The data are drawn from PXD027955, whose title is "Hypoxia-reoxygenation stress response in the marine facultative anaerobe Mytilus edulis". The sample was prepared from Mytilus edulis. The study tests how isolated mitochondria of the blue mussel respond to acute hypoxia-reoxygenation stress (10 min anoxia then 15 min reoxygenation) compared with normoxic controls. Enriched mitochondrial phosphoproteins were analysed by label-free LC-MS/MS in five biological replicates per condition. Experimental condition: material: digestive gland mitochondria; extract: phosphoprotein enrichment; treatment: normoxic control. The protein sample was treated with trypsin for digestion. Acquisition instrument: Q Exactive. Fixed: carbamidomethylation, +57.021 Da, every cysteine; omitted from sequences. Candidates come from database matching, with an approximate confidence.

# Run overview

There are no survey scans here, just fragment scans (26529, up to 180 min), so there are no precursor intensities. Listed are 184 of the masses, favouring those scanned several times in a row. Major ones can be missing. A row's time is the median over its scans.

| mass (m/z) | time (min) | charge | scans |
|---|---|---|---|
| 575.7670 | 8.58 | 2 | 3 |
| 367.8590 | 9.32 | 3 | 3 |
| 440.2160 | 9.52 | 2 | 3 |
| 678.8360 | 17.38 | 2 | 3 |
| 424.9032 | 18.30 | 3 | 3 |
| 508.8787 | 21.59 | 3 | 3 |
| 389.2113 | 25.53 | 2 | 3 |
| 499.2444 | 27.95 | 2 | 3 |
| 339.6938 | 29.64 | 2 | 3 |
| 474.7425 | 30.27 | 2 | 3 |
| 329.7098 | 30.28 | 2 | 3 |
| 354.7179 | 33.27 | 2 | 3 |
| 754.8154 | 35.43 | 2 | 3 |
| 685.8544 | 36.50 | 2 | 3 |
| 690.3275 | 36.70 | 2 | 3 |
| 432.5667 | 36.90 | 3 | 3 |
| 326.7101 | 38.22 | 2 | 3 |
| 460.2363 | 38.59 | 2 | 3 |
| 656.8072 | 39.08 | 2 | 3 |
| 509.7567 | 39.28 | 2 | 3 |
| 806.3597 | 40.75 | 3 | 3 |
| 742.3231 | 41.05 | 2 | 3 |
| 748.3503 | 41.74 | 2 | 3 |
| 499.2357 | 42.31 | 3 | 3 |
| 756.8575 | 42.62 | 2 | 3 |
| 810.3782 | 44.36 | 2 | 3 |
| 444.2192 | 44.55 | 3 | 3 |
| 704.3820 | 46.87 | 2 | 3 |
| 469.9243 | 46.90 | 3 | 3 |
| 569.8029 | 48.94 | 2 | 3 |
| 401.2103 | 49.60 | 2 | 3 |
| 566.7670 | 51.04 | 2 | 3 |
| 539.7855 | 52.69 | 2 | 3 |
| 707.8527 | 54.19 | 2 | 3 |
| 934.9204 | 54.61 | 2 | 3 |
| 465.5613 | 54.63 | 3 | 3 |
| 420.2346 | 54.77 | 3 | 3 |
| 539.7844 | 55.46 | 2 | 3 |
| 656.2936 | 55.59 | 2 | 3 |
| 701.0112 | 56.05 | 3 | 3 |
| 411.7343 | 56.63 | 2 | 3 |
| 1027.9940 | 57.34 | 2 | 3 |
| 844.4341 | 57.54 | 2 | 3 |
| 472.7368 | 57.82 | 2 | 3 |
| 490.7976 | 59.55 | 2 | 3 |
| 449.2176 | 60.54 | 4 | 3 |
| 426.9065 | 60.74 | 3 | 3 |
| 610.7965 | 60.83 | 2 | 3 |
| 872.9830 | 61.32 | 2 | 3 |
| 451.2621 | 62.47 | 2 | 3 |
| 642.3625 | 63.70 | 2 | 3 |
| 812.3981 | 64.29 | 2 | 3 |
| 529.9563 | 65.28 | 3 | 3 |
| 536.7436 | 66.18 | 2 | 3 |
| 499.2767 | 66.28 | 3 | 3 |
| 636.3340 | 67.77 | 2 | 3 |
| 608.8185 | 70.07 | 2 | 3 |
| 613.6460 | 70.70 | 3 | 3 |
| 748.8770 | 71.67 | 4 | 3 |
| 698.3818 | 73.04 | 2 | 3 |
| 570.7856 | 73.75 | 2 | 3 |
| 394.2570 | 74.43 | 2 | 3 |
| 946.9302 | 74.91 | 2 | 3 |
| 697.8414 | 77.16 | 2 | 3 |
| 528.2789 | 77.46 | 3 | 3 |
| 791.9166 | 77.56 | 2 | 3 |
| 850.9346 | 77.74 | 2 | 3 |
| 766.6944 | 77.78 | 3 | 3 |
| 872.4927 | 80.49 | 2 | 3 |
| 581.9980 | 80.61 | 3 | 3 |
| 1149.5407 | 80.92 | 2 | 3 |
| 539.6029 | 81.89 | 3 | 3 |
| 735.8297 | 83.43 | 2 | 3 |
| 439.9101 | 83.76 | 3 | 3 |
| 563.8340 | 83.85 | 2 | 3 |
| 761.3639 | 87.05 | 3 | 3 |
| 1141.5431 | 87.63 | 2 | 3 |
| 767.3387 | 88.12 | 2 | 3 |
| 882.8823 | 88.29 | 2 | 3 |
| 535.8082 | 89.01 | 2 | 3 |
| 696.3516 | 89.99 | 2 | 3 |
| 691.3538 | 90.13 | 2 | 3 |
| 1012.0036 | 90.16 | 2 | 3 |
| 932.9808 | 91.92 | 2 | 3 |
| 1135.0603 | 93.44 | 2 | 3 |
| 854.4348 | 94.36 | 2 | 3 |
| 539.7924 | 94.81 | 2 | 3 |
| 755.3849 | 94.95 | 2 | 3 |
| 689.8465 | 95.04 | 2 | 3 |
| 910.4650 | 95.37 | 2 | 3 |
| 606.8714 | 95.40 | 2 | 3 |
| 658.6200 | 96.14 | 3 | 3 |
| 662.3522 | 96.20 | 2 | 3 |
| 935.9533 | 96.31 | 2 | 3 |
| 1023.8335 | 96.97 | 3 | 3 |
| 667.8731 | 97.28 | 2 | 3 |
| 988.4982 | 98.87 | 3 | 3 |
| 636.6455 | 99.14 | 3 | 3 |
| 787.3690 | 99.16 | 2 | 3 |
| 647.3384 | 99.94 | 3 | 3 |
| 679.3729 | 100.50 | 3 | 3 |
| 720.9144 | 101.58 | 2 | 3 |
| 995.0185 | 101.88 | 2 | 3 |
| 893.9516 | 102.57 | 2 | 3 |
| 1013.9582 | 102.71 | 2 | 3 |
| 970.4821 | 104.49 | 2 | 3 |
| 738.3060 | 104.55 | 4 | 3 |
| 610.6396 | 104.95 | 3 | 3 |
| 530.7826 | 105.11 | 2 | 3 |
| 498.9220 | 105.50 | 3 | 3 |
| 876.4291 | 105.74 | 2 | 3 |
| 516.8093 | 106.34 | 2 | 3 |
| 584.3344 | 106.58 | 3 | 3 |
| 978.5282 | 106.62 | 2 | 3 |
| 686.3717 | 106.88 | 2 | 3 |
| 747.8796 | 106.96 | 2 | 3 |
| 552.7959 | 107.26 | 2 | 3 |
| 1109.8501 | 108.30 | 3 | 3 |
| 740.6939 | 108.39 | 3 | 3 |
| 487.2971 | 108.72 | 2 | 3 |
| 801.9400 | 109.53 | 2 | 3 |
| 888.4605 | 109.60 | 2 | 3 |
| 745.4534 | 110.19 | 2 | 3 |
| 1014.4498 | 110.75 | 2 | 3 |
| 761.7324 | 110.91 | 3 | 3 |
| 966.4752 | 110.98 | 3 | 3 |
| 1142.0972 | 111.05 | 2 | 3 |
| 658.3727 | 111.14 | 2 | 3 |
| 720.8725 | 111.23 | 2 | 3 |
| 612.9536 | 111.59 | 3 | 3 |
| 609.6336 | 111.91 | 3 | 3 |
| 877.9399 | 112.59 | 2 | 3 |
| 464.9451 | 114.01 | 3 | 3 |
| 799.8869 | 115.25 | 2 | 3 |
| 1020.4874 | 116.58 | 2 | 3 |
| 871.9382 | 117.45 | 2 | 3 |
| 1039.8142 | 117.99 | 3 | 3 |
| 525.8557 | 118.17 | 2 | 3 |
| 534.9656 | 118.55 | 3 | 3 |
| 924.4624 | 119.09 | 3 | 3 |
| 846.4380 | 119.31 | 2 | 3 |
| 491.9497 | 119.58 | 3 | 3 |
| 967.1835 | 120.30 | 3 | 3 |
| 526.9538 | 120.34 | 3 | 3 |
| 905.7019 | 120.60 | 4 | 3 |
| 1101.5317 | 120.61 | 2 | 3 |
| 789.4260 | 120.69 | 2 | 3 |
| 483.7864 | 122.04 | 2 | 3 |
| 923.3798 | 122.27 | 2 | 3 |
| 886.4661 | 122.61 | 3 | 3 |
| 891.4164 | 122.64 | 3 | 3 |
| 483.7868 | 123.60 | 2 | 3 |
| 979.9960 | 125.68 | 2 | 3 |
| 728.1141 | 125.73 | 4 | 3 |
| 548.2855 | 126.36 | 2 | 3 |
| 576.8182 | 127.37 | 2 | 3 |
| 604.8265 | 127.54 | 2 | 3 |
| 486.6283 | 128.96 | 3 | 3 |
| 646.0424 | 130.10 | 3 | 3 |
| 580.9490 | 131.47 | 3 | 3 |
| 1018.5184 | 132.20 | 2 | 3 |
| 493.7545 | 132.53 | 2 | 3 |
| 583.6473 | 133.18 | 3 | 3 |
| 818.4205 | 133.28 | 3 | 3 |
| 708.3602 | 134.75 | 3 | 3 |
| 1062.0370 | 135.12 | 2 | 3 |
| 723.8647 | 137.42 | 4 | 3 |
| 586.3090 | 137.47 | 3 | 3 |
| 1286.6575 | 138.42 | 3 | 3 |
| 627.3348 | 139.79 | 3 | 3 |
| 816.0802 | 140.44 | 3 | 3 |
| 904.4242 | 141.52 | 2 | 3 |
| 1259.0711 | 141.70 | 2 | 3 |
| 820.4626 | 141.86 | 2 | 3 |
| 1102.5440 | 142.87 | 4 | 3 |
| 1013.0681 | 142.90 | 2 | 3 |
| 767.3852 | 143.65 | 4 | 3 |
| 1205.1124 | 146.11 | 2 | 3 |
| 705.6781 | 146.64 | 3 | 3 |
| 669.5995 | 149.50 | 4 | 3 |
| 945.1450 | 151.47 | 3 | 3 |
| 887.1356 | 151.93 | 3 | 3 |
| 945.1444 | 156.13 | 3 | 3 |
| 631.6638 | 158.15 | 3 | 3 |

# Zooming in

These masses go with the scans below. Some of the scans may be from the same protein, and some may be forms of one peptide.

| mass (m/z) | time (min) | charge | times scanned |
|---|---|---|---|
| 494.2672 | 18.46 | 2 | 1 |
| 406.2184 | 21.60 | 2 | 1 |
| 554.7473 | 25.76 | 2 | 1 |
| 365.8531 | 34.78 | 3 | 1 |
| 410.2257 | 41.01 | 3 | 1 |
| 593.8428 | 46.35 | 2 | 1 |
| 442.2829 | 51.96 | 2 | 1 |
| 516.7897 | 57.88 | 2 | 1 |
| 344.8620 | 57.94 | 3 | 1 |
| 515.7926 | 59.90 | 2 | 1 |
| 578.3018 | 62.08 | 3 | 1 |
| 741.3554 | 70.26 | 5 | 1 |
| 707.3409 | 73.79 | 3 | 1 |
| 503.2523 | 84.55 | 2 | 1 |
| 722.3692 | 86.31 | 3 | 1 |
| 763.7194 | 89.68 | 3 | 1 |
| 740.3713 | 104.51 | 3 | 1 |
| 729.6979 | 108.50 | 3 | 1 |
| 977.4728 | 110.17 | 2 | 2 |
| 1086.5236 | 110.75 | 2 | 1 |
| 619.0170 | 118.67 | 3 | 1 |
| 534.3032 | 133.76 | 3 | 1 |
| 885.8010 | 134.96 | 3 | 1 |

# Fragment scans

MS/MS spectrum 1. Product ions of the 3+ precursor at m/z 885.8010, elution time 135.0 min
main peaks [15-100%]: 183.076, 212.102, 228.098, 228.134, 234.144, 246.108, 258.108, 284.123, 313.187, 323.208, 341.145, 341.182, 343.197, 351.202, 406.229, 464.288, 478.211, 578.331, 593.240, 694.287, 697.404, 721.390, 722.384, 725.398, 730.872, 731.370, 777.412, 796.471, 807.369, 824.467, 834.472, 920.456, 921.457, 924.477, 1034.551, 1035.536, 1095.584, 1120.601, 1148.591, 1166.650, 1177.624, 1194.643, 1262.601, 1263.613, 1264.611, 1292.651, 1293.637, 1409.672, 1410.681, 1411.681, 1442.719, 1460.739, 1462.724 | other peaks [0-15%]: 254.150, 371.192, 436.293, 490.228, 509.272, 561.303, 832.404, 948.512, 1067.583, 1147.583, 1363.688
Peaks accounted for:
234.144,y2
406.229,y4
777.412,y8
924.477,y9
1120.601,y11
1177.624,y12
1292.651,y13
1363.688,y14
1460.739,y15
730.872,y15^2
258.108,b3
371.192,b4
721.390,b8
834.472,b9
948.512,b10
1095.584,b11
1194.643,b12
1442.719,y15-H2O
183.076,b2-H2O
343.197,a4
1067.583,a11
1166.650,a12
254.150,internal-PGV
284.123,internal-PAD
341.145,internal-PADG
351.202,internal-PPGV
464.288,internal-PPGVI
578.331,internal-PPGVIN
731.370,y15^2 13C
Putative IDs:
1. EAGLPPGVINFVPADGPVFGNTVTASK isolated at M+1 (confidence 99%)
Protein: Multifunctional fusion protein (MEDL_18359, A0A8S3R7Q7)

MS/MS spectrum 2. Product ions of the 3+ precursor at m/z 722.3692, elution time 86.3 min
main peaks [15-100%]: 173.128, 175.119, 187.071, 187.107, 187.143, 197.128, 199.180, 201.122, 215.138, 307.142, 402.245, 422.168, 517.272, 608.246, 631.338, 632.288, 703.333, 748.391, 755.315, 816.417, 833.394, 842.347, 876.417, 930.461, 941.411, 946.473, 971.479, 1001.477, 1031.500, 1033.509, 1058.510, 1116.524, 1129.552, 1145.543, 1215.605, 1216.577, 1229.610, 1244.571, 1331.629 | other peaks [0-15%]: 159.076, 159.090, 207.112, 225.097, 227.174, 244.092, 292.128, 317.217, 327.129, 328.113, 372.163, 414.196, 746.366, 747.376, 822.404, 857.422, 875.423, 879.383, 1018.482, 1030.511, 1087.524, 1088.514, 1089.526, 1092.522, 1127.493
Peaks accounted for:
317.217,y3
631.338,y6
746.366,y7
833.394,y8
946.473,y9
1033.509,y10
215.138,b2
1018.482,b9
197.128,b2-H2O
187.143,a2
747.376,y7 13C
Putative IDs:
1. LTSQVM[Oxidation]VENLSISDGQEGIK isolated at M+1 (confidence 90%)
Protein: Enoyl-CoA hydratase domain-containing protein 3, mitochondrial (MEDL_43579, A0A8S3TPF0)

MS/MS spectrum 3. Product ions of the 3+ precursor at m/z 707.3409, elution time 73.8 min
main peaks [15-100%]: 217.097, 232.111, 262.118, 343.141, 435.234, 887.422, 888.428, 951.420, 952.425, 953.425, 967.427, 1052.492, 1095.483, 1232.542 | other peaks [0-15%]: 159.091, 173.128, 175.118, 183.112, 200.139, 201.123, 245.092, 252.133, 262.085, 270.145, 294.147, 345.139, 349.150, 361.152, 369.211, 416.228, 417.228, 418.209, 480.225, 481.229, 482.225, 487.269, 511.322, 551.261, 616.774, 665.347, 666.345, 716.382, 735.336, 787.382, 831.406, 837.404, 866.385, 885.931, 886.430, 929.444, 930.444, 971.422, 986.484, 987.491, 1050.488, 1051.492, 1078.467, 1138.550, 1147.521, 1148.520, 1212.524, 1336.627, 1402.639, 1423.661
Peaks accounted for:
175.118,y1
435.234,y3
735.336,y6
866.385,y7
967.427,y8
1095.483,y9
1232.542,y10
616.774,y10^2
1402.639,y12
837.404,y15^2
885.931,y16^2
929.444,y17^2
262.118,b2
349.150,b3
418.209,y3-NH3
1078.467,y9-NH3
245.092,b2-NH3
343.141,internal-QTM-H2O
361.152,internal-QTM
369.211,internal-PTGL
886.430,y16^2 13C
Putative IDs:
1. FNSPTGLGIHQTMNADPYR isolated at M+1 (confidence 99%)
Protein: Alanine--glyoxylate aminotransferase 2, mitochondrial (MEDL_64462, A0A8S3VH07)

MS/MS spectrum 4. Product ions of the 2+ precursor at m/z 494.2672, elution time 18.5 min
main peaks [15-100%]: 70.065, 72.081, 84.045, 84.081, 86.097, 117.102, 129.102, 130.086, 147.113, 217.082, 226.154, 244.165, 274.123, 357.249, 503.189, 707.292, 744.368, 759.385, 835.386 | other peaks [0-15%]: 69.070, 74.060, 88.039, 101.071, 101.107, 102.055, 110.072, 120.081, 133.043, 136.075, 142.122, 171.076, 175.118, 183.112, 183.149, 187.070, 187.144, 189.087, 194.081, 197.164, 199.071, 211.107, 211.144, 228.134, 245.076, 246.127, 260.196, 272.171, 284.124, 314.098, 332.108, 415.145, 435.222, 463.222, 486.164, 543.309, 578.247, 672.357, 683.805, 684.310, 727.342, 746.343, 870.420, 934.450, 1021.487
Peaks accounted for:
147.113,y1
260.196,y2
357.249,y3
543.309,y5
672.357,y6
759.385,y7
228.134,b2
129.102,y1-H2O
130.086,y1-NH3
870.420,y8-NH3
435.222,y8-H2O^2
211.107,b2-NH3
284.124,internal-GEP
70.065,imm(P)
72.081,imm(V)
84.045,imm(E-H2O)
84.081,imm(K-NH3)
86.097,imm(L/I)
101.071,imm(Q)
101.107,imm(K)
102.055,imm(E)
Putative IDs:
1. VQSEGEPIK isolated at M+1 (confidence 80%)
2. something unlisted (confidence 20%)

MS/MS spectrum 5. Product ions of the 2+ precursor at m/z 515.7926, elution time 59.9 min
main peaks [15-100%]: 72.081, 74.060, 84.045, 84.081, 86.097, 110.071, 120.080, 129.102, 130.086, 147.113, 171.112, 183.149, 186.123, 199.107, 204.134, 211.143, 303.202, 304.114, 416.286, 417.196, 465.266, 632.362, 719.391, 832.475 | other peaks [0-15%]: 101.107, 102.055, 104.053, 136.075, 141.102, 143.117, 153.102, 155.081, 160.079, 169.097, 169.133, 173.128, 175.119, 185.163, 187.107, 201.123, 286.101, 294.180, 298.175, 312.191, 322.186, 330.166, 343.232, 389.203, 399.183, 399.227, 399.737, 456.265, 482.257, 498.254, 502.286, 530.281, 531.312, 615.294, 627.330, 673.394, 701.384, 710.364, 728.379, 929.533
Peaks accounted for:
147.113,y1
204.134,y2
303.202,y3
416.286,y4
531.312,y5
632.362,y6
719.391,y7
832.475,y8
929.533,y9
465.266,y9^2
199.107,b2
312.191,b3
399.227,b4
615.294,b6
728.379,b7
129.102,y1-H2O
130.086,y1-NH3
186.123,y2-H2O
187.107,y2-NH3
701.384,y7-H2O
456.265,y9-H2O^2
294.180,b3-H2O
482.257,b5-H2O
710.364,b7-H2O
74.060,a1
171.112,a2
173.128,internal-LS-CO
183.149,internal-PL-CO
201.123,internal-LS
211.143,internal-PL
286.101,internal-STD-H2O
298.175,internal-PLS
304.114,internal-STD
330.166,internal-TDI
417.196,internal-LSTD
627.330,internal-PLSTDI
72.081,imm(V)
84.081,imm(K-NH3)
86.097,imm(L/I)
101.107,imm(K)
Putative IDs:
1. TPLSTDIVGK (confidence 99%)
Protein: Alanine--glyoxylate aminotransferase 2, mitochondrial (MEDL_64462, A0A8S3VH07)

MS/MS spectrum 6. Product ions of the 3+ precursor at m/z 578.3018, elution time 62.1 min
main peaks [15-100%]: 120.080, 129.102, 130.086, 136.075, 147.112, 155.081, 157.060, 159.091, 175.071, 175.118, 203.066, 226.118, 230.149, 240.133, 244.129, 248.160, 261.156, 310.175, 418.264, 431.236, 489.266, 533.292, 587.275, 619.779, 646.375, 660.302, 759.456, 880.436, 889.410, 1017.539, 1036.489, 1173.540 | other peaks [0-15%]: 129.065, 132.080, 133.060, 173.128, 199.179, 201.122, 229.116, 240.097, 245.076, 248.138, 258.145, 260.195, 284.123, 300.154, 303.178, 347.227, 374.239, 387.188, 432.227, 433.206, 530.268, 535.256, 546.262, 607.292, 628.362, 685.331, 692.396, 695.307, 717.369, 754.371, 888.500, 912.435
Peaks accounted for:
147.112,y1
248.160,y2
347.227,y3
418.264,y4
533.292,y5
646.375,y6
759.456,y7
888.500,y8
1017.539,y9
203.066,b2
129.102,y1-H2O
130.086,y1-NH3
230.149,y2-H2O
201.122,y4-NH3^2
258.145,y5-H2O^2
628.362,y6-H2O
692.396,y12-H2O^2
535.256,b9-H2O^2
685.331,b12-NH3^2
175.071,a2
300.154,internal-LDA
387.188,internal-KEE
Putative IDs:
1. SDEQKKEELLDAVTK (confidence 99%)
Protein: Coronin (MEDL_4686, A0A8S3Q202)

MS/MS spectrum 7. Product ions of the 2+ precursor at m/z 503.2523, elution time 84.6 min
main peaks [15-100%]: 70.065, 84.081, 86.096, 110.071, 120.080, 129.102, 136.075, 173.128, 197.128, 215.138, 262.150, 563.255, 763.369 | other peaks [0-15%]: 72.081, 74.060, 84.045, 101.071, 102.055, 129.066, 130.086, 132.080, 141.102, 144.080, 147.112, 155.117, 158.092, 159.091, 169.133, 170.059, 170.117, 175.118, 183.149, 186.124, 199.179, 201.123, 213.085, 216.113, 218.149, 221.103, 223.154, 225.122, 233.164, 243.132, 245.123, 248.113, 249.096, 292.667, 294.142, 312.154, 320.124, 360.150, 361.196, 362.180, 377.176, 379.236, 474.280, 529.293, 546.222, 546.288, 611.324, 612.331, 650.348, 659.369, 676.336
Peaks accounted for:
175.118,y1
262.150,y2
377.176,y3
563.255,y4
676.336,y5
763.369,y6
243.132,b2
158.092,y1-NH3
245.123,y2-NH3
360.150,y3-NH3
546.222,y4-NH3
225.122,b2-H2O
312.154,b3-H2O
102.055,a1
215.138,a2
173.128,internal-IS-CO
201.123,internal-IS
84.045,imm(E-H2O)
86.096,imm(L/I)
159.091,imm(W)
Putative IDs:
1. EISIWDSR (confidence 99%)
Protein: Coronin (MEDL_4686, A0A8S3Q202)

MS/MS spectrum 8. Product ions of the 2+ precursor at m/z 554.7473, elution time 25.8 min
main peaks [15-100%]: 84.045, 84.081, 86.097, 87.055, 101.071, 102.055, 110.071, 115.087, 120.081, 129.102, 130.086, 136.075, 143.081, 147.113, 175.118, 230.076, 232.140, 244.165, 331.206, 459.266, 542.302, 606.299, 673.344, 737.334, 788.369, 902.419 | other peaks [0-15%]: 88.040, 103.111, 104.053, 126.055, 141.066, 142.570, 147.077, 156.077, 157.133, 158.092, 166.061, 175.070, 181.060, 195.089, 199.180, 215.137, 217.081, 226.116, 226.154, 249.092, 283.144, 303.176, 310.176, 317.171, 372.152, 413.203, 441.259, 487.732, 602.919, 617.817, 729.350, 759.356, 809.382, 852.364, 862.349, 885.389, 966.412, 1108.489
Peaks accounted for:
175.118,y1
232.140,y2
331.206,y3
459.266,y4
606.299,y5
737.334,y6
852.364,y7
966.412,y8
143.081,b2
372.152,b4
158.092,y1-NH3
542.302,y5-CH4SO
673.344,y6-CH4SO
788.369,y7-CH4SO
115.087,a2
1108.489,parent
84.045,imm(Q-NH3)
87.055,imm(N)
88.040,imm(D)
101.071,imm(Q)
104.053,imm(M)
Putative IDs:
1. AANDMM[Oxidation]QVGR (confidence 95%)
Protein: TRIO (MEDL_15684, A0A8S3QWA5)

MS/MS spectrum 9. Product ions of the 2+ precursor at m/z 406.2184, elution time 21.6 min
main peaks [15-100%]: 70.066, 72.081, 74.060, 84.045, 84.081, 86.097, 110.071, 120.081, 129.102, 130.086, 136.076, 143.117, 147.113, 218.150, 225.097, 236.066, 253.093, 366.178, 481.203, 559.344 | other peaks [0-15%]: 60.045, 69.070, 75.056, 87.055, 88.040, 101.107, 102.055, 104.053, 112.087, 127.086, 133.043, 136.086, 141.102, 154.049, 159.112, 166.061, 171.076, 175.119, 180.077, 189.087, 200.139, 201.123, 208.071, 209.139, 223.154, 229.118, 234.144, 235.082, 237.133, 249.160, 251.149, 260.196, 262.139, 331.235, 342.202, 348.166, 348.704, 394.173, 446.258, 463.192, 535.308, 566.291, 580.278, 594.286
Peaks accounted for:
147.113,y1
218.150,y2
331.235,y3
446.258,y4
559.344,y5
348.704,y6^2
253.093,b2
366.178,b3
481.203,b4
594.286,b5
129.102,y1-H2O
130.086,y1-NH3
200.139,y2-H2O
201.123,y2-NH3
235.082,b2-H2O
348.166,b3-H2O
463.192,b4-H2O
88.040,a1
225.097,a2
566.291,a5
223.154,internal-HI-CO
229.118,internal-ID
251.149,internal-HI
342.202,internal-IDI
84.081,imm(K-NH3)
86.097,imm(L/I)
101.107,imm(K)
110.071,imm(H)
Putative IDs:
1. DHIDIAK (confidence 99%)
Protein: NCKAP1 (MEDL_45277, A0A8S3TV25)

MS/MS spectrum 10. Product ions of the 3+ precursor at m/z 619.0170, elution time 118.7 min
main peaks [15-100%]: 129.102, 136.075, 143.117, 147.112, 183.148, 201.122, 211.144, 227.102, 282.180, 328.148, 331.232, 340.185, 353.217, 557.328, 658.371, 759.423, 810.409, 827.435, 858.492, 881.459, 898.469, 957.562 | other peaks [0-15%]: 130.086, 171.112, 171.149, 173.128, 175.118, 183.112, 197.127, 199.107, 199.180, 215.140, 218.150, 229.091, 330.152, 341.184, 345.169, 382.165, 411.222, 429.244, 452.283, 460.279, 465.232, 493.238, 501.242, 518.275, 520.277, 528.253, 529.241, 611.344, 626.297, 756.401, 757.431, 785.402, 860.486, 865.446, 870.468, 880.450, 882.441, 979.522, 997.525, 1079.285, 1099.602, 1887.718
Peaks accounted for:
147.112,y1
218.150,y2
331.232,y3
460.279,y4
557.328,y5
658.371,y6
759.423,y7
858.492,y8
957.562,y9
757.431,y15^2
171.112,b2
756.401,b8
827.435,b9
898.469,b10
129.102,y1-H2O
130.086,y1-NH3
201.122,y2-NH3
382.165,b5-NH3
528.253,b6-H2O
529.241,b6-NH3
626.297,b7-NH3
810.409,b9-NH3
881.459,b10-NH3
979.522,b11-H2O
143.117,a2
183.148,internal-PL-CO
199.107,internal-TP
211.144,internal-PL
227.102,internal-PE
229.091,internal-GNG
282.180,internal-PLA
328.148,internal-TPE
340.185,internal-PEI
353.217,internal-PLAA
411.222,internal-PEIA
452.283,internal-PLAAV
Putative IDs:
1. GIGNGFPLAAVVTTPEIAK (confidence 99%)
Protein: Alanine--glyoxylate aminotransferase 2, mitochondrial (MEDL_64462, A0A8S3VH07)

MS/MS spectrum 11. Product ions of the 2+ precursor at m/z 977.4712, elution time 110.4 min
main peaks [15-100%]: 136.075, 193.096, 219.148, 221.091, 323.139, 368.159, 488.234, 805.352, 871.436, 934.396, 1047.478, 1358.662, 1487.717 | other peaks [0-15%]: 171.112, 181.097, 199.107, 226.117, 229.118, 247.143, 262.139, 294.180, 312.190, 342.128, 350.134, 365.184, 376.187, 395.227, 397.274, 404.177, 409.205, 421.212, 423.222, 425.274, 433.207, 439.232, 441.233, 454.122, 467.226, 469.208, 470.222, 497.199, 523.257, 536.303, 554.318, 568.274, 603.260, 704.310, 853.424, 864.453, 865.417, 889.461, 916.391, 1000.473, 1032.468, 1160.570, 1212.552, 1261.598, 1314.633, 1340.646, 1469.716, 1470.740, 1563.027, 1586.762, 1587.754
Peaks accounted for:
262.139,y2
488.234,y4
603.260,y5
704.310,y6
805.352,y7
934.396,y8
1047.478,y9
1160.570,y10
1358.662,y12
1487.717,y13
1586.762,y14
221.091,b2
368.159,b3
467.226,b4
470.222,y4-H2O
916.391,y8-H2O
1340.646,y12-H2O
193.096,a2
439.232,a4
171.112,internal-PT-CO
181.097,internal-PT-H2O
199.107,internal-PT
219.148,internal-FV-CO
229.118,internal-VE
247.143,internal-FV
294.180,internal-PTI-H2O
312.190,internal-PTI
342.128,internal-DPE
376.187,internal-FVE
425.274,internal-PTII
441.233,internal-EPTI
554.318,internal-PTIIE
136.075,imm(Y)
1587.754,y14 13C
Putative IDs:
1. GYFVEPTIIETTDPEDK (confidence 99%)
Protein: Multifunctional fusion protein (MEDL_18359, A0A8S3R7Q7)

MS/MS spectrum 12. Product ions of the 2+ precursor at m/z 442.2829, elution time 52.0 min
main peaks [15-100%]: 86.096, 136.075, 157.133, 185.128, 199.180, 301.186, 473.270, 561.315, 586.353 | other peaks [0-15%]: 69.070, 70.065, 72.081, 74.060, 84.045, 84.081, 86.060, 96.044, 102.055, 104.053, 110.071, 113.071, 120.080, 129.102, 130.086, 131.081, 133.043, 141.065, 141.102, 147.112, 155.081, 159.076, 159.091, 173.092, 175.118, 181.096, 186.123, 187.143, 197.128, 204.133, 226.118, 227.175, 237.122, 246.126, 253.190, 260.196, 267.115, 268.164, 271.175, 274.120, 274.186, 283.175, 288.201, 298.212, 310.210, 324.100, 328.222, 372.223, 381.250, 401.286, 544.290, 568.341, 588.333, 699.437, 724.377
Peaks accounted for:
147.112,y1
204.133,y2
301.186,y3
372.223,y4
473.270,y5
586.353,y6
699.437,y7
185.128,b2
298.212,b3
129.102,y1-H2O
130.086,y1-NH3
186.123,y2-H2O
283.175,y3-H2O
568.341,y6-H2O
157.133,a2
155.081,internal-PG
173.092,internal-TA
199.180,internal-II-CO
226.118,internal-APG
227.175,internal-II
310.210,internal-IIT-H2O
328.222,internal-IIT
70.065,imm(P)
74.060,imm(T)
84.081,imm(K-NH3)
86.096,imm(L/I)
Putative IDs:
1. AIIITAPGK (confidence 99%)
Protein: Enoyl-CoA hydratase domain-containing protein 3, mitochondrial (MEDL_43579, A0A8S3TPF0)

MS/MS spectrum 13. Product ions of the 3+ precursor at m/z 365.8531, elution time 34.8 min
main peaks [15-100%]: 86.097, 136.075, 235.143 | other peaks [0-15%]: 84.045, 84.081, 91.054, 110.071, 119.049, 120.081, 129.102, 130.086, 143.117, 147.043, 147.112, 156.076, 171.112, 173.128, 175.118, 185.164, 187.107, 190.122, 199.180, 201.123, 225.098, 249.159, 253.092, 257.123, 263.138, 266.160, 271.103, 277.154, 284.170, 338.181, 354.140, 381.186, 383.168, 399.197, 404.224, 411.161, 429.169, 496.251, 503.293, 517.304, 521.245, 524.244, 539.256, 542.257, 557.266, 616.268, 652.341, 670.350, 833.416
Peaks accounted for:
147.112,y1
284.170,y2
399.197,y3
557.266,y5
670.350,y6
833.416,y7
263.138,b2
129.102,y1-H2O
130.086,y1-NH3
266.160,y2-H2O
381.186,y3-H2O
539.256,y5-H2O
652.341,y6-H2O
235.143,a2
143.117,internal-LG-CO
171.112,internal-LG
225.098,internal-DH-CO
249.159,internal-YL-CO
253.092,internal-DH
277.154,internal-YL
354.140,internal-TDH
411.161,internal-GTDH
84.081,imm(K-NH3)
86.097,imm(L/I)
110.071,imm(H)
136.075,imm(Y)
Putative IDs:
1. YVYLGTDHK (confidence 99%)
Protein: Sema domain-containing protein (MEDL_48311, A0A8S3TZ98)

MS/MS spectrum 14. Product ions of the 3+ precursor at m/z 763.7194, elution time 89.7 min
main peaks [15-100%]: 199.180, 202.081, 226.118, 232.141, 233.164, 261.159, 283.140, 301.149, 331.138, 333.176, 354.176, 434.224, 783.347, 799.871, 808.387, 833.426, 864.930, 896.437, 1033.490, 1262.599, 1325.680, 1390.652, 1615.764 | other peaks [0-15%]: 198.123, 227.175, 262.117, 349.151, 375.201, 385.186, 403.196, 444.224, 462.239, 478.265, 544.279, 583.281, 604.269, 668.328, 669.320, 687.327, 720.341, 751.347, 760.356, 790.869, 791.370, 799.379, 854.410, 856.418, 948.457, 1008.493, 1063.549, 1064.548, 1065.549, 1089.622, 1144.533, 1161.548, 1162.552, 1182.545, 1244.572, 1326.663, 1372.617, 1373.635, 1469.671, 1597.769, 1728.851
Peaks accounted for:
333.176,y3
434.224,y4
668.328,y6
783.347,y7
896.437,y8
1033.490,y9
1161.548,y10
1262.599,y11
1390.652,y12
1615.764,y14
808.387,y14^2
1728.851,y15
864.930,y15^2
261.159,b2
375.201,b3
462.239,b4
1144.533,y10-NH3
1244.572,y11-H2O
1373.635,y12-NH3
687.327,y12-NH3^2
751.347,y13-NH3^2
1597.769,y14-H2O
799.379,y14-H2O^2
799.871,y14-NH3^2
856.418,y15-NH3^2
444.224,b4-H2O
544.279,b5-NH3
233.164,a2
198.123,internal-PQ-CO
202.081,internal-NS
226.118,internal-PQ
262.117,internal-FN
283.140,internal-NSV-H2O
301.149,internal-NSV
331.138,internal-FNS-H2O
349.151,internal-FNS
354.176,internal-PQQ
583.281,internal-PQQTQ
720.341,internal-PQQTQH
1162.552,y10 13C
Putative IDs:
1. IFNSVLPQQTQHIDSFTGEK (confidence 99%)
Protein: NCKAP1 (MEDL_45277, A0A8S3TV25)

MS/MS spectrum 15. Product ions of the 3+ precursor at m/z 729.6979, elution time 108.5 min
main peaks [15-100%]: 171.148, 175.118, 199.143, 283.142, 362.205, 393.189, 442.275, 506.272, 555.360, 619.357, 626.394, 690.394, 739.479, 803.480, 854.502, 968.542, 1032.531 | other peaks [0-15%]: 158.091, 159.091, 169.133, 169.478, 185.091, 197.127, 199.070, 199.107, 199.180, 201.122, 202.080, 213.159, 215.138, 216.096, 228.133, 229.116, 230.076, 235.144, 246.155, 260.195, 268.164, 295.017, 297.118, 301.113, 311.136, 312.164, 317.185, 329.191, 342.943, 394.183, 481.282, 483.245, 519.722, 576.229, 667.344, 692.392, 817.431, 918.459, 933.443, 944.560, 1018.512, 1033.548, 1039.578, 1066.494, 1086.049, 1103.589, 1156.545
Peaks accounted for:
175.118,y1
246.155,y2
393.189,y3
506.272,y4
619.357,y5
690.394,y6
803.480,y7
1103.589,y10
199.143,b2
362.205,b3
158.091,y1-NH3
329.191,y3-CH4SO
442.275,y4-CH4SO
555.360,y5-CH4SO
626.394,y6-CH4SO
739.479,y7-CH4SO
854.502,y8-CH4SO
968.542,y9-CH4SO
1039.578,y10-CH4SO
171.148,a2
201.122,internal-DL-CO
202.080,internal-NS
216.096,internal-TN
229.116,internal-DL
230.076,internal-ND
283.142,internal-YF-CO
301.113,internal-AND
311.136,internal-YF
Putative IDs:
1. VVYFTNSGSEANDLALLM[Oxidation]AR (confidence 99%)
Protein: Alanine--glyoxylate aminotransferase 2, mitochondrial (MEDL_64462, A0A8S3VH07)

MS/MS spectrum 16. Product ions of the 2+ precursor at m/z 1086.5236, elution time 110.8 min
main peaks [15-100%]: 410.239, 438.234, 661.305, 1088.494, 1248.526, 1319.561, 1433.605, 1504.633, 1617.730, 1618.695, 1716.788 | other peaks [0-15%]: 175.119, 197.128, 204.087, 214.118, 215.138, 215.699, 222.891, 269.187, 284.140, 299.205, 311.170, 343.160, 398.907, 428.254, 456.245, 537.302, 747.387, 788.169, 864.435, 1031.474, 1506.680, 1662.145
Peaks accounted for:
175.119,y1
661.305,y5
1031.474,y8
1088.494,y9
1248.526,y10
1319.561,y11
1433.605,y12
1504.633,y13
1617.730,y14
1716.788,y15
456.245,b5
438.234,b5-H2O
537.302,b6-H2O
215.138,a2
214.118,internal-GGV
Putative IDs:
1. EIGGVVLANACGPCIGQWDR (confidence 99%)
Protein: Aconitate hydratase, mitochondrial (MEDL_32490, A0A8S3SJQ9)

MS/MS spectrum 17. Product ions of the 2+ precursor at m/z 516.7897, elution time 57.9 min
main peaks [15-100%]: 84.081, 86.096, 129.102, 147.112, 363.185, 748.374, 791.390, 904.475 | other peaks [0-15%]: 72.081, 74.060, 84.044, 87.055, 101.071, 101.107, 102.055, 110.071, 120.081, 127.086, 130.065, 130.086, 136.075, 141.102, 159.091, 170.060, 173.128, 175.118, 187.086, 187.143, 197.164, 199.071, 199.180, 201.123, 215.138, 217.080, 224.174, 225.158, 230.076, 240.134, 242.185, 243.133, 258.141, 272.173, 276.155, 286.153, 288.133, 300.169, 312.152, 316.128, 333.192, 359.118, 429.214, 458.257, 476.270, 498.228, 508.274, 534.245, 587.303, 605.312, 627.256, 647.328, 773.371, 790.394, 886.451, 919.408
Peaks accounted for:
147.112,y1
276.155,y2
363.185,y3
476.270,y4
605.312,y5
791.390,y6
904.475,y7
242.185,b2
129.102,y1-H2O
130.086,y1-NH3
258.141,y2-H2O
458.257,y4-H2O
587.303,y5-H2O
224.174,b2-H2O
225.158,b2-NH3
101.107,a1
508.274,parent-NH3^2
429.214,internal-LWE
84.044,imm(E-H2O)
84.081,imm(K-NH3)
86.096,imm(L/I)
102.055,imm(E)
159.091,imm(W)
Putative IDs:
1. KLWELSEK (confidence 99%)
Protein: RDH12 (MEDL_53201, A0A8S3UEN6)

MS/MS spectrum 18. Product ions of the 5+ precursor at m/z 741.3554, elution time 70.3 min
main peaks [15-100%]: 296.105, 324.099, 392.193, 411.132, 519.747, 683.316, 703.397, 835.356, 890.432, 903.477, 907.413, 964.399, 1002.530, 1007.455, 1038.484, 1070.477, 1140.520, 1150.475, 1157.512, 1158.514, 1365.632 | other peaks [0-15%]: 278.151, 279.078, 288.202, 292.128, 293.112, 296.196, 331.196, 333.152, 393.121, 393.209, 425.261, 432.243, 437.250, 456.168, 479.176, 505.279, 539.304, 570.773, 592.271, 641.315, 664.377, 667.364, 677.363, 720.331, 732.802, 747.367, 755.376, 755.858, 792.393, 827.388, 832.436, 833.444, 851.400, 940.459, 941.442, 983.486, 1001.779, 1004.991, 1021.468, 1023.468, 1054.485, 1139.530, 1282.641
Peaks accounted for:
288.202,y2
425.261,y3
539.304,y4
667.364,y5
827.388,y6
941.442,y7
1038.484,y8
519.747,y8^2
1139.530,y9
1365.632,y11
683.316,y11^2
747.367,y12^2
1023.468,y16^2
1007.455,y24^3
1021.468,y8-NH3
437.250,b4-H2O
664.377,b6-H2O
456.168,internal-PDQD
Putative IDs:
1. QVINLNPDQDKLN[Deamidated]YCTYQKPETPNCQNHIR isolated at M+1 (confidence 45%)
2. QVINLNPDQDKLNYCTYQKPETPNCQNHIR isolated at M+2 (confidence 25%)
3. QVINLNPDQ[Deamidated]DKLNYCTYQKPETPNCQNHIR isolated at M+1 (confidence 10%)
4. QVINLN[Deamidated]PDQDKLNYCTYQKPETPNCQNHIR isolated at M+1 (confidence 5%)
5. something unlisted (confidence 15%)
The extra dalton could be deamidation or an isotope peak.
Protein: Sema domain-containing protein (MEDL_48311, A0A8S3TZ98)

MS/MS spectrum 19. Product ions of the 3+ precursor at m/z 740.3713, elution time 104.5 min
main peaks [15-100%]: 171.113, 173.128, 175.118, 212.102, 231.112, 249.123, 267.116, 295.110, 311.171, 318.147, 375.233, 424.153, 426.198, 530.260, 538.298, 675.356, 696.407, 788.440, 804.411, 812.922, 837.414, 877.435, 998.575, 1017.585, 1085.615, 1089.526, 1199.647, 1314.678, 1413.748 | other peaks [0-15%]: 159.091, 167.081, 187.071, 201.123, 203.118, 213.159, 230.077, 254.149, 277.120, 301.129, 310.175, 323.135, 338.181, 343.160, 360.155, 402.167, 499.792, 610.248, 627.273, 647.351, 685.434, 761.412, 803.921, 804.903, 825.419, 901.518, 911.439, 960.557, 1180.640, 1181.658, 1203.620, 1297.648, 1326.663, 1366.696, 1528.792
Peaks accounted for:
175.118,y1
375.233,y3
538.298,y4
675.356,y5
338.181,y5^2
788.440,y6
901.518,y7
998.575,y8
499.792,y8^2
1085.615,y9
1199.647,y10
1314.678,y11
1413.748,y12
812.922,y14^2
171.113,b2
318.147,b3
1297.648,y11-NH3
803.921,y14-H2O^2
804.411,y14-NH3^2
254.149,b3-CH4SO
530.260,b5-CH4SO
173.128,internal-SI-CO
201.123,internal-SI
212.102,internal-PN
230.077,internal-DN
249.123,internal-FE-CO
267.116,internal-M[Oxidation]F-CO
277.120,internal-FE
295.110,internal-M[Oxidation]F
301.129,internal-HY
311.171,internal-PNV
424.153,internal-M[Oxidation]FE
426.198,internal-PNVD
627.273,internal-PNVDNS
Putative IDs:
1. GLM[Oxidation]FEPNVDNSPLIHYSIR isolated at M+1 (confidence 99%)
Protein: ATP1B (MEDL_42908, A0A8S3TET5)

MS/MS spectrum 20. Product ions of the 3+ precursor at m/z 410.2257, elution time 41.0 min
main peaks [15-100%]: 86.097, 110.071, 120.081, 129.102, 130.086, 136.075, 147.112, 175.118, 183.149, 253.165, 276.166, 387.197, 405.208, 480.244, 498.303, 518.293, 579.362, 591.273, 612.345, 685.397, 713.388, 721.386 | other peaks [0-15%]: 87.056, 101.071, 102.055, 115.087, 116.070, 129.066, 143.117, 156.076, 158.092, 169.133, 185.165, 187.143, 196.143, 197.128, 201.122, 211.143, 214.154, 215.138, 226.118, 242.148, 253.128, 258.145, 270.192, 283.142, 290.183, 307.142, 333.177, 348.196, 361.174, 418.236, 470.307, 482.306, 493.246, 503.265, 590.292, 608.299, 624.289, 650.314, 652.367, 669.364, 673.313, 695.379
Peaks accounted for: -
Putative IDs: unknown

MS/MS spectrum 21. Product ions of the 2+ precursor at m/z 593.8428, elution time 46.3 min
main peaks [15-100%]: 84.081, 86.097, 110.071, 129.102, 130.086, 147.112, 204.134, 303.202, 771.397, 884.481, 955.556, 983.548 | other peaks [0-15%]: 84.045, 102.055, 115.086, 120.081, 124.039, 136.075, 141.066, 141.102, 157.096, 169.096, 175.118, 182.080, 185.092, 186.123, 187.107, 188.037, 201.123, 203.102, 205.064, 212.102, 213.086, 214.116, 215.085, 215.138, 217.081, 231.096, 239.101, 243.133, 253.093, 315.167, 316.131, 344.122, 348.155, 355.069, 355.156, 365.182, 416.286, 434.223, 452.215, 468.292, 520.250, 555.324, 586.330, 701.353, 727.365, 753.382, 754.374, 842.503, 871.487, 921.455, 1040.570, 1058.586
Against scan 5, this peptide measures about 156.10 Da heavier. The peaks in common include that scan's y1, y2, y3 and y4. Shifted by that mass: that scan's b3 to 468.292 (b4 here), b4 to 555.324 (b5 here), b6 to 771.397 (b7 here), b7 to 884.481 (b8 here).
Peaks accounted for:
147.112,y1
204.134,y2
303.202,y3
416.286,y4
468.292,b4
555.324,b5
771.397,b7
884.481,b8
983.548,b9
1040.570,b10
129.102,y1-H2O
130.086,y1-NH3
186.123,y2-H2O
187.107,y2-NH3
753.382,b7-H2O
754.374,b7-NH3
955.556,a9
157.096,internal-VG
201.123,internal-LS
217.081,internal-TD
84.081,imm(K-NH3)
86.097,imm(L/I)
Putative IDs:
1. RTPLSTDIVGK (confidence 99%)
Protein: Alanine--glyoxylate aminotransferase 2, mitochondrial (MEDL_64462, A0A8S3VH07)

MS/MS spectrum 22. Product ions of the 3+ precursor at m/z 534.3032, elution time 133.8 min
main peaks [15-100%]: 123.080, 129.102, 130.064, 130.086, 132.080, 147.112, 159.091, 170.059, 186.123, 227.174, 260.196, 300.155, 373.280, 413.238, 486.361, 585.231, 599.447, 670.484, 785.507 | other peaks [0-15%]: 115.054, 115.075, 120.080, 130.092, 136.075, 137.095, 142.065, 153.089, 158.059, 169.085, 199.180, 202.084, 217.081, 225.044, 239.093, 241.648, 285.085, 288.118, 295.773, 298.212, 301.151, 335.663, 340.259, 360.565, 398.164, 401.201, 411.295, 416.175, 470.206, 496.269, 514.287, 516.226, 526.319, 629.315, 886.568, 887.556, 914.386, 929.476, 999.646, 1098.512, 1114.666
Peaks accounted for:
147.112,y1
260.196,y2
373.280,y3
486.361,y4
599.447,y5
670.484,y6
785.507,y7
886.568,y8
999.646,y9
1114.666,y10
129.102,y1-H2O
130.086,y1-NH3
470.206,b4-NH3
585.231,b5-NH3
914.386,b8-NH3
1098.512,b10-NH3
186.123,internal-GK
199.180,internal-LI-CO
217.081,internal-TD
227.174,internal-LI
288.118,internal-TDA
298.212,internal-ALI
300.155,internal-DAL
301.151,internal-DGK
340.259,internal-LIL
401.201,internal-ITDA
411.295,internal-ALIL
413.238,internal-DALI
416.175,internal-DGKD
159.091,imm(W)
Putative IDs:
1. WDGKDITDALILIK (confidence 99%)
Protein: Aconitate hydratase, mitochondrial (MEDL_32490, A0A8S3SJQ9)

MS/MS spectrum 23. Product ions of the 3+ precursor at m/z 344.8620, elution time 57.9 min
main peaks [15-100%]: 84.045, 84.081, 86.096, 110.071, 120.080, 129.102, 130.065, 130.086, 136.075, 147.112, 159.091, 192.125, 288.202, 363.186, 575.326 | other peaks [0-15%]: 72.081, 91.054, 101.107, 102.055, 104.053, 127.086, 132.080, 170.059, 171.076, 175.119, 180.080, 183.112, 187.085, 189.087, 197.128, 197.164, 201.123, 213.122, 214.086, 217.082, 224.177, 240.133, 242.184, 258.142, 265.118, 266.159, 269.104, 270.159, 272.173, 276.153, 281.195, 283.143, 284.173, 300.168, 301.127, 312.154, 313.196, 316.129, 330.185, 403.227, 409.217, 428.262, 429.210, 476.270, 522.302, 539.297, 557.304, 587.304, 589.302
Same neutral mass as scan 17, in a different charge state and at about the same time. The peaks in common include scan 17's b2, y1, y2, y3 and y4.
Peaks accounted for:
147.112,y1
276.153,y2
363.186,y3
476.270,y4
242.184,b2
428.262,b3
557.304,b4
129.102,y1-H2O
130.086,y1-NH3
258.142,y2-H2O
130.065,y2-NH3^2
587.304,y5-H2O
224.177,b2-H2O
539.297,b4-H2O
101.107,a1
429.210,internal-LWE
84.045,imm(E-H2O)
84.081,imm(K-NH3)
86.096,imm(L/I)
102.055,imm(E)
159.091,imm(W)
Putative IDs:
1. KLWELSEK (confidence 99%)
Protein: RDH12 (MEDL_53201, A0A8S3UEN6)

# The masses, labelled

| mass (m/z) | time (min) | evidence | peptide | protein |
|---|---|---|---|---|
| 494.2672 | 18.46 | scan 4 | VQSEGEPIK isolated at M+1 (uncertain) | - |
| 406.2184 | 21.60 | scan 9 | DHIDIAK | NCKAP1 (A0A8S3TV25) |
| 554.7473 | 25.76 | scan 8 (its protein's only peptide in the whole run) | AANDMM[Oxidation]QVGR | TRIO (A0A8S3QWA5) (rests on one peptide) |
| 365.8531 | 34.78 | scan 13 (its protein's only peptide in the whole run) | YVYLGTDHK | Sema domain-containing protein (A0A8S3TZ98) (rests on one peptide) |
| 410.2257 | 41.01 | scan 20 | unassigned | - |
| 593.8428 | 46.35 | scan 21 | RTPLSTDIVGK | Alanine--glyoxylate aminotransferase 2, mitochondrial (A0A8S3VH07) |
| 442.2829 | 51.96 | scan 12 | AIIITAPGK | Enoyl-CoA hydratase domain-containing protein 3, mitochondrial (A0A8S3TPF0) |
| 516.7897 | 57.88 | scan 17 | KLWELSEK | RDH12 (A0A8S3UEN6) |
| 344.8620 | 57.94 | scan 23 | KLWELSEK | RDH12 (A0A8S3UEN6) |
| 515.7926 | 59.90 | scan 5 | TPLSTDIVGK | Alanine--glyoxylate aminotransferase 2, mitochondrial (A0A8S3VH07) |
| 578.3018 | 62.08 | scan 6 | SDEQKKEELLDAVTK | Coronin (A0A8S3Q202) |
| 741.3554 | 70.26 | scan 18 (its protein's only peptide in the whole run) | QVINLNPDQDKLN[Deamidated]YCTYQKPETPNCQNHIR isolated at M+1 (uncertain) | Sema domain-containing protein (A0A8S3TZ98) (rests on one peptide) |
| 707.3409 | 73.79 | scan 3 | FNSPTGLGIHQTMNADPYR isolated at M+1 | Alanine--glyoxylate aminotransferase 2, mitochondrial (A0A8S3VH07) |
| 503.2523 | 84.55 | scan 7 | EISIWDSR | Coronin (A0A8S3Q202) |
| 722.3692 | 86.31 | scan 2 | LTSQVM[Oxidation]VENLSISDGQEGIK isolated at M+1 | Enoyl-CoA hydratase domain-containing protein 3, mitochondrial (A0A8S3TPF0) |
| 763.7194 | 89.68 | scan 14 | IFNSVLPQQTQHIDSFTGEK | NCKAP1 (A0A8S3TV25) |
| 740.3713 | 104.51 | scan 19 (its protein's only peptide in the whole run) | GLM[Oxidation]FEPNVDNSPLIHYSIR isolated at M+1 | ATP1B (A0A8S3TET5) (rests on one peptide) |
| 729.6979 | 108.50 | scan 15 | VVYFTNSGSEANDLALLM[Oxidation]AR | Alanine--glyoxylate aminotransferase 2, mitochondrial (A0A8S3VH07) |
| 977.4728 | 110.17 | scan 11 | GYFVEPTIIETTDPEDK | Multifunctional fusion protein (A0A8S3R7Q7) |
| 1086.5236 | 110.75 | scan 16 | EIGGVVLANACGPCIGQWDR | Aconitate hydratase, mitochondrial (A0A8S3SJQ9) |
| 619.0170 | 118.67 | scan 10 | GIGNGFPLAAVVTTPEIAK | Alanine--glyoxylate aminotransferase 2, mitochondrial (A0A8S3VH07) |
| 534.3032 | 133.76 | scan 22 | WDGKDITDALILIK | Aconitate hydratase, mitochondrial (A0A8S3SJQ9) |
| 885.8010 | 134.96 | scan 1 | EAGLPPGVINFVPADGPVFGNTVTASK isolated at M+1 | Multifunctional fusion protein (A0A8S3R7Q7) |

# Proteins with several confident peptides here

- Scans 1 and 11: 2 peptides of Multifunctional fusion protein (MEDL_18359, A0A8S3R7Q7). These scans cover residues 259-285 and 433-449 of its 570 residues.
- Scans 2 and 12: 2 peptides of Enoyl-CoA hydratase domain-containing protein 3, mitochondrial (MEDL_43579, A0A8S3TPF0). These scans cover residues 78-86 and 254-273 of its 1520 residues.
- Scans 3, 5, 10, 15 and 21: 5 peptides of Alanine--glyoxylate aminotransferase 2, mitochondrial (MEDL_64462, A0A8S3VH07). These scans cover residues 147-166, 199-217, 337-355 and 434-444 of its 477 residues.
- Scans 6 and 7: 2 peptides of Coronin (MEDL_4686, A0A8S3Q202). These scans cover residues 219-226 and 822-836 of its 861 residues.
- Scans 9 and 14: 2 peptides of NCKAP1 (MEDL_45277, A0A8S3TV25). These scans cover residues 471-477 and 895-914 of its 1293 residues.
- Scans 13 and 18: 2 peptides of Sema domain-containing protein (MEDL_48311, A0A8S3TZ98). These scans cover residues 96-125 and 488-496 of its 740 residues.
- Scans 16 and 22: 2 peptides of Aconitate hydratase, mitochondrial (MEDL_32490, A0A8S3SJQ9). These scans cover residues 365-384 and 501-514 of its 707 residues.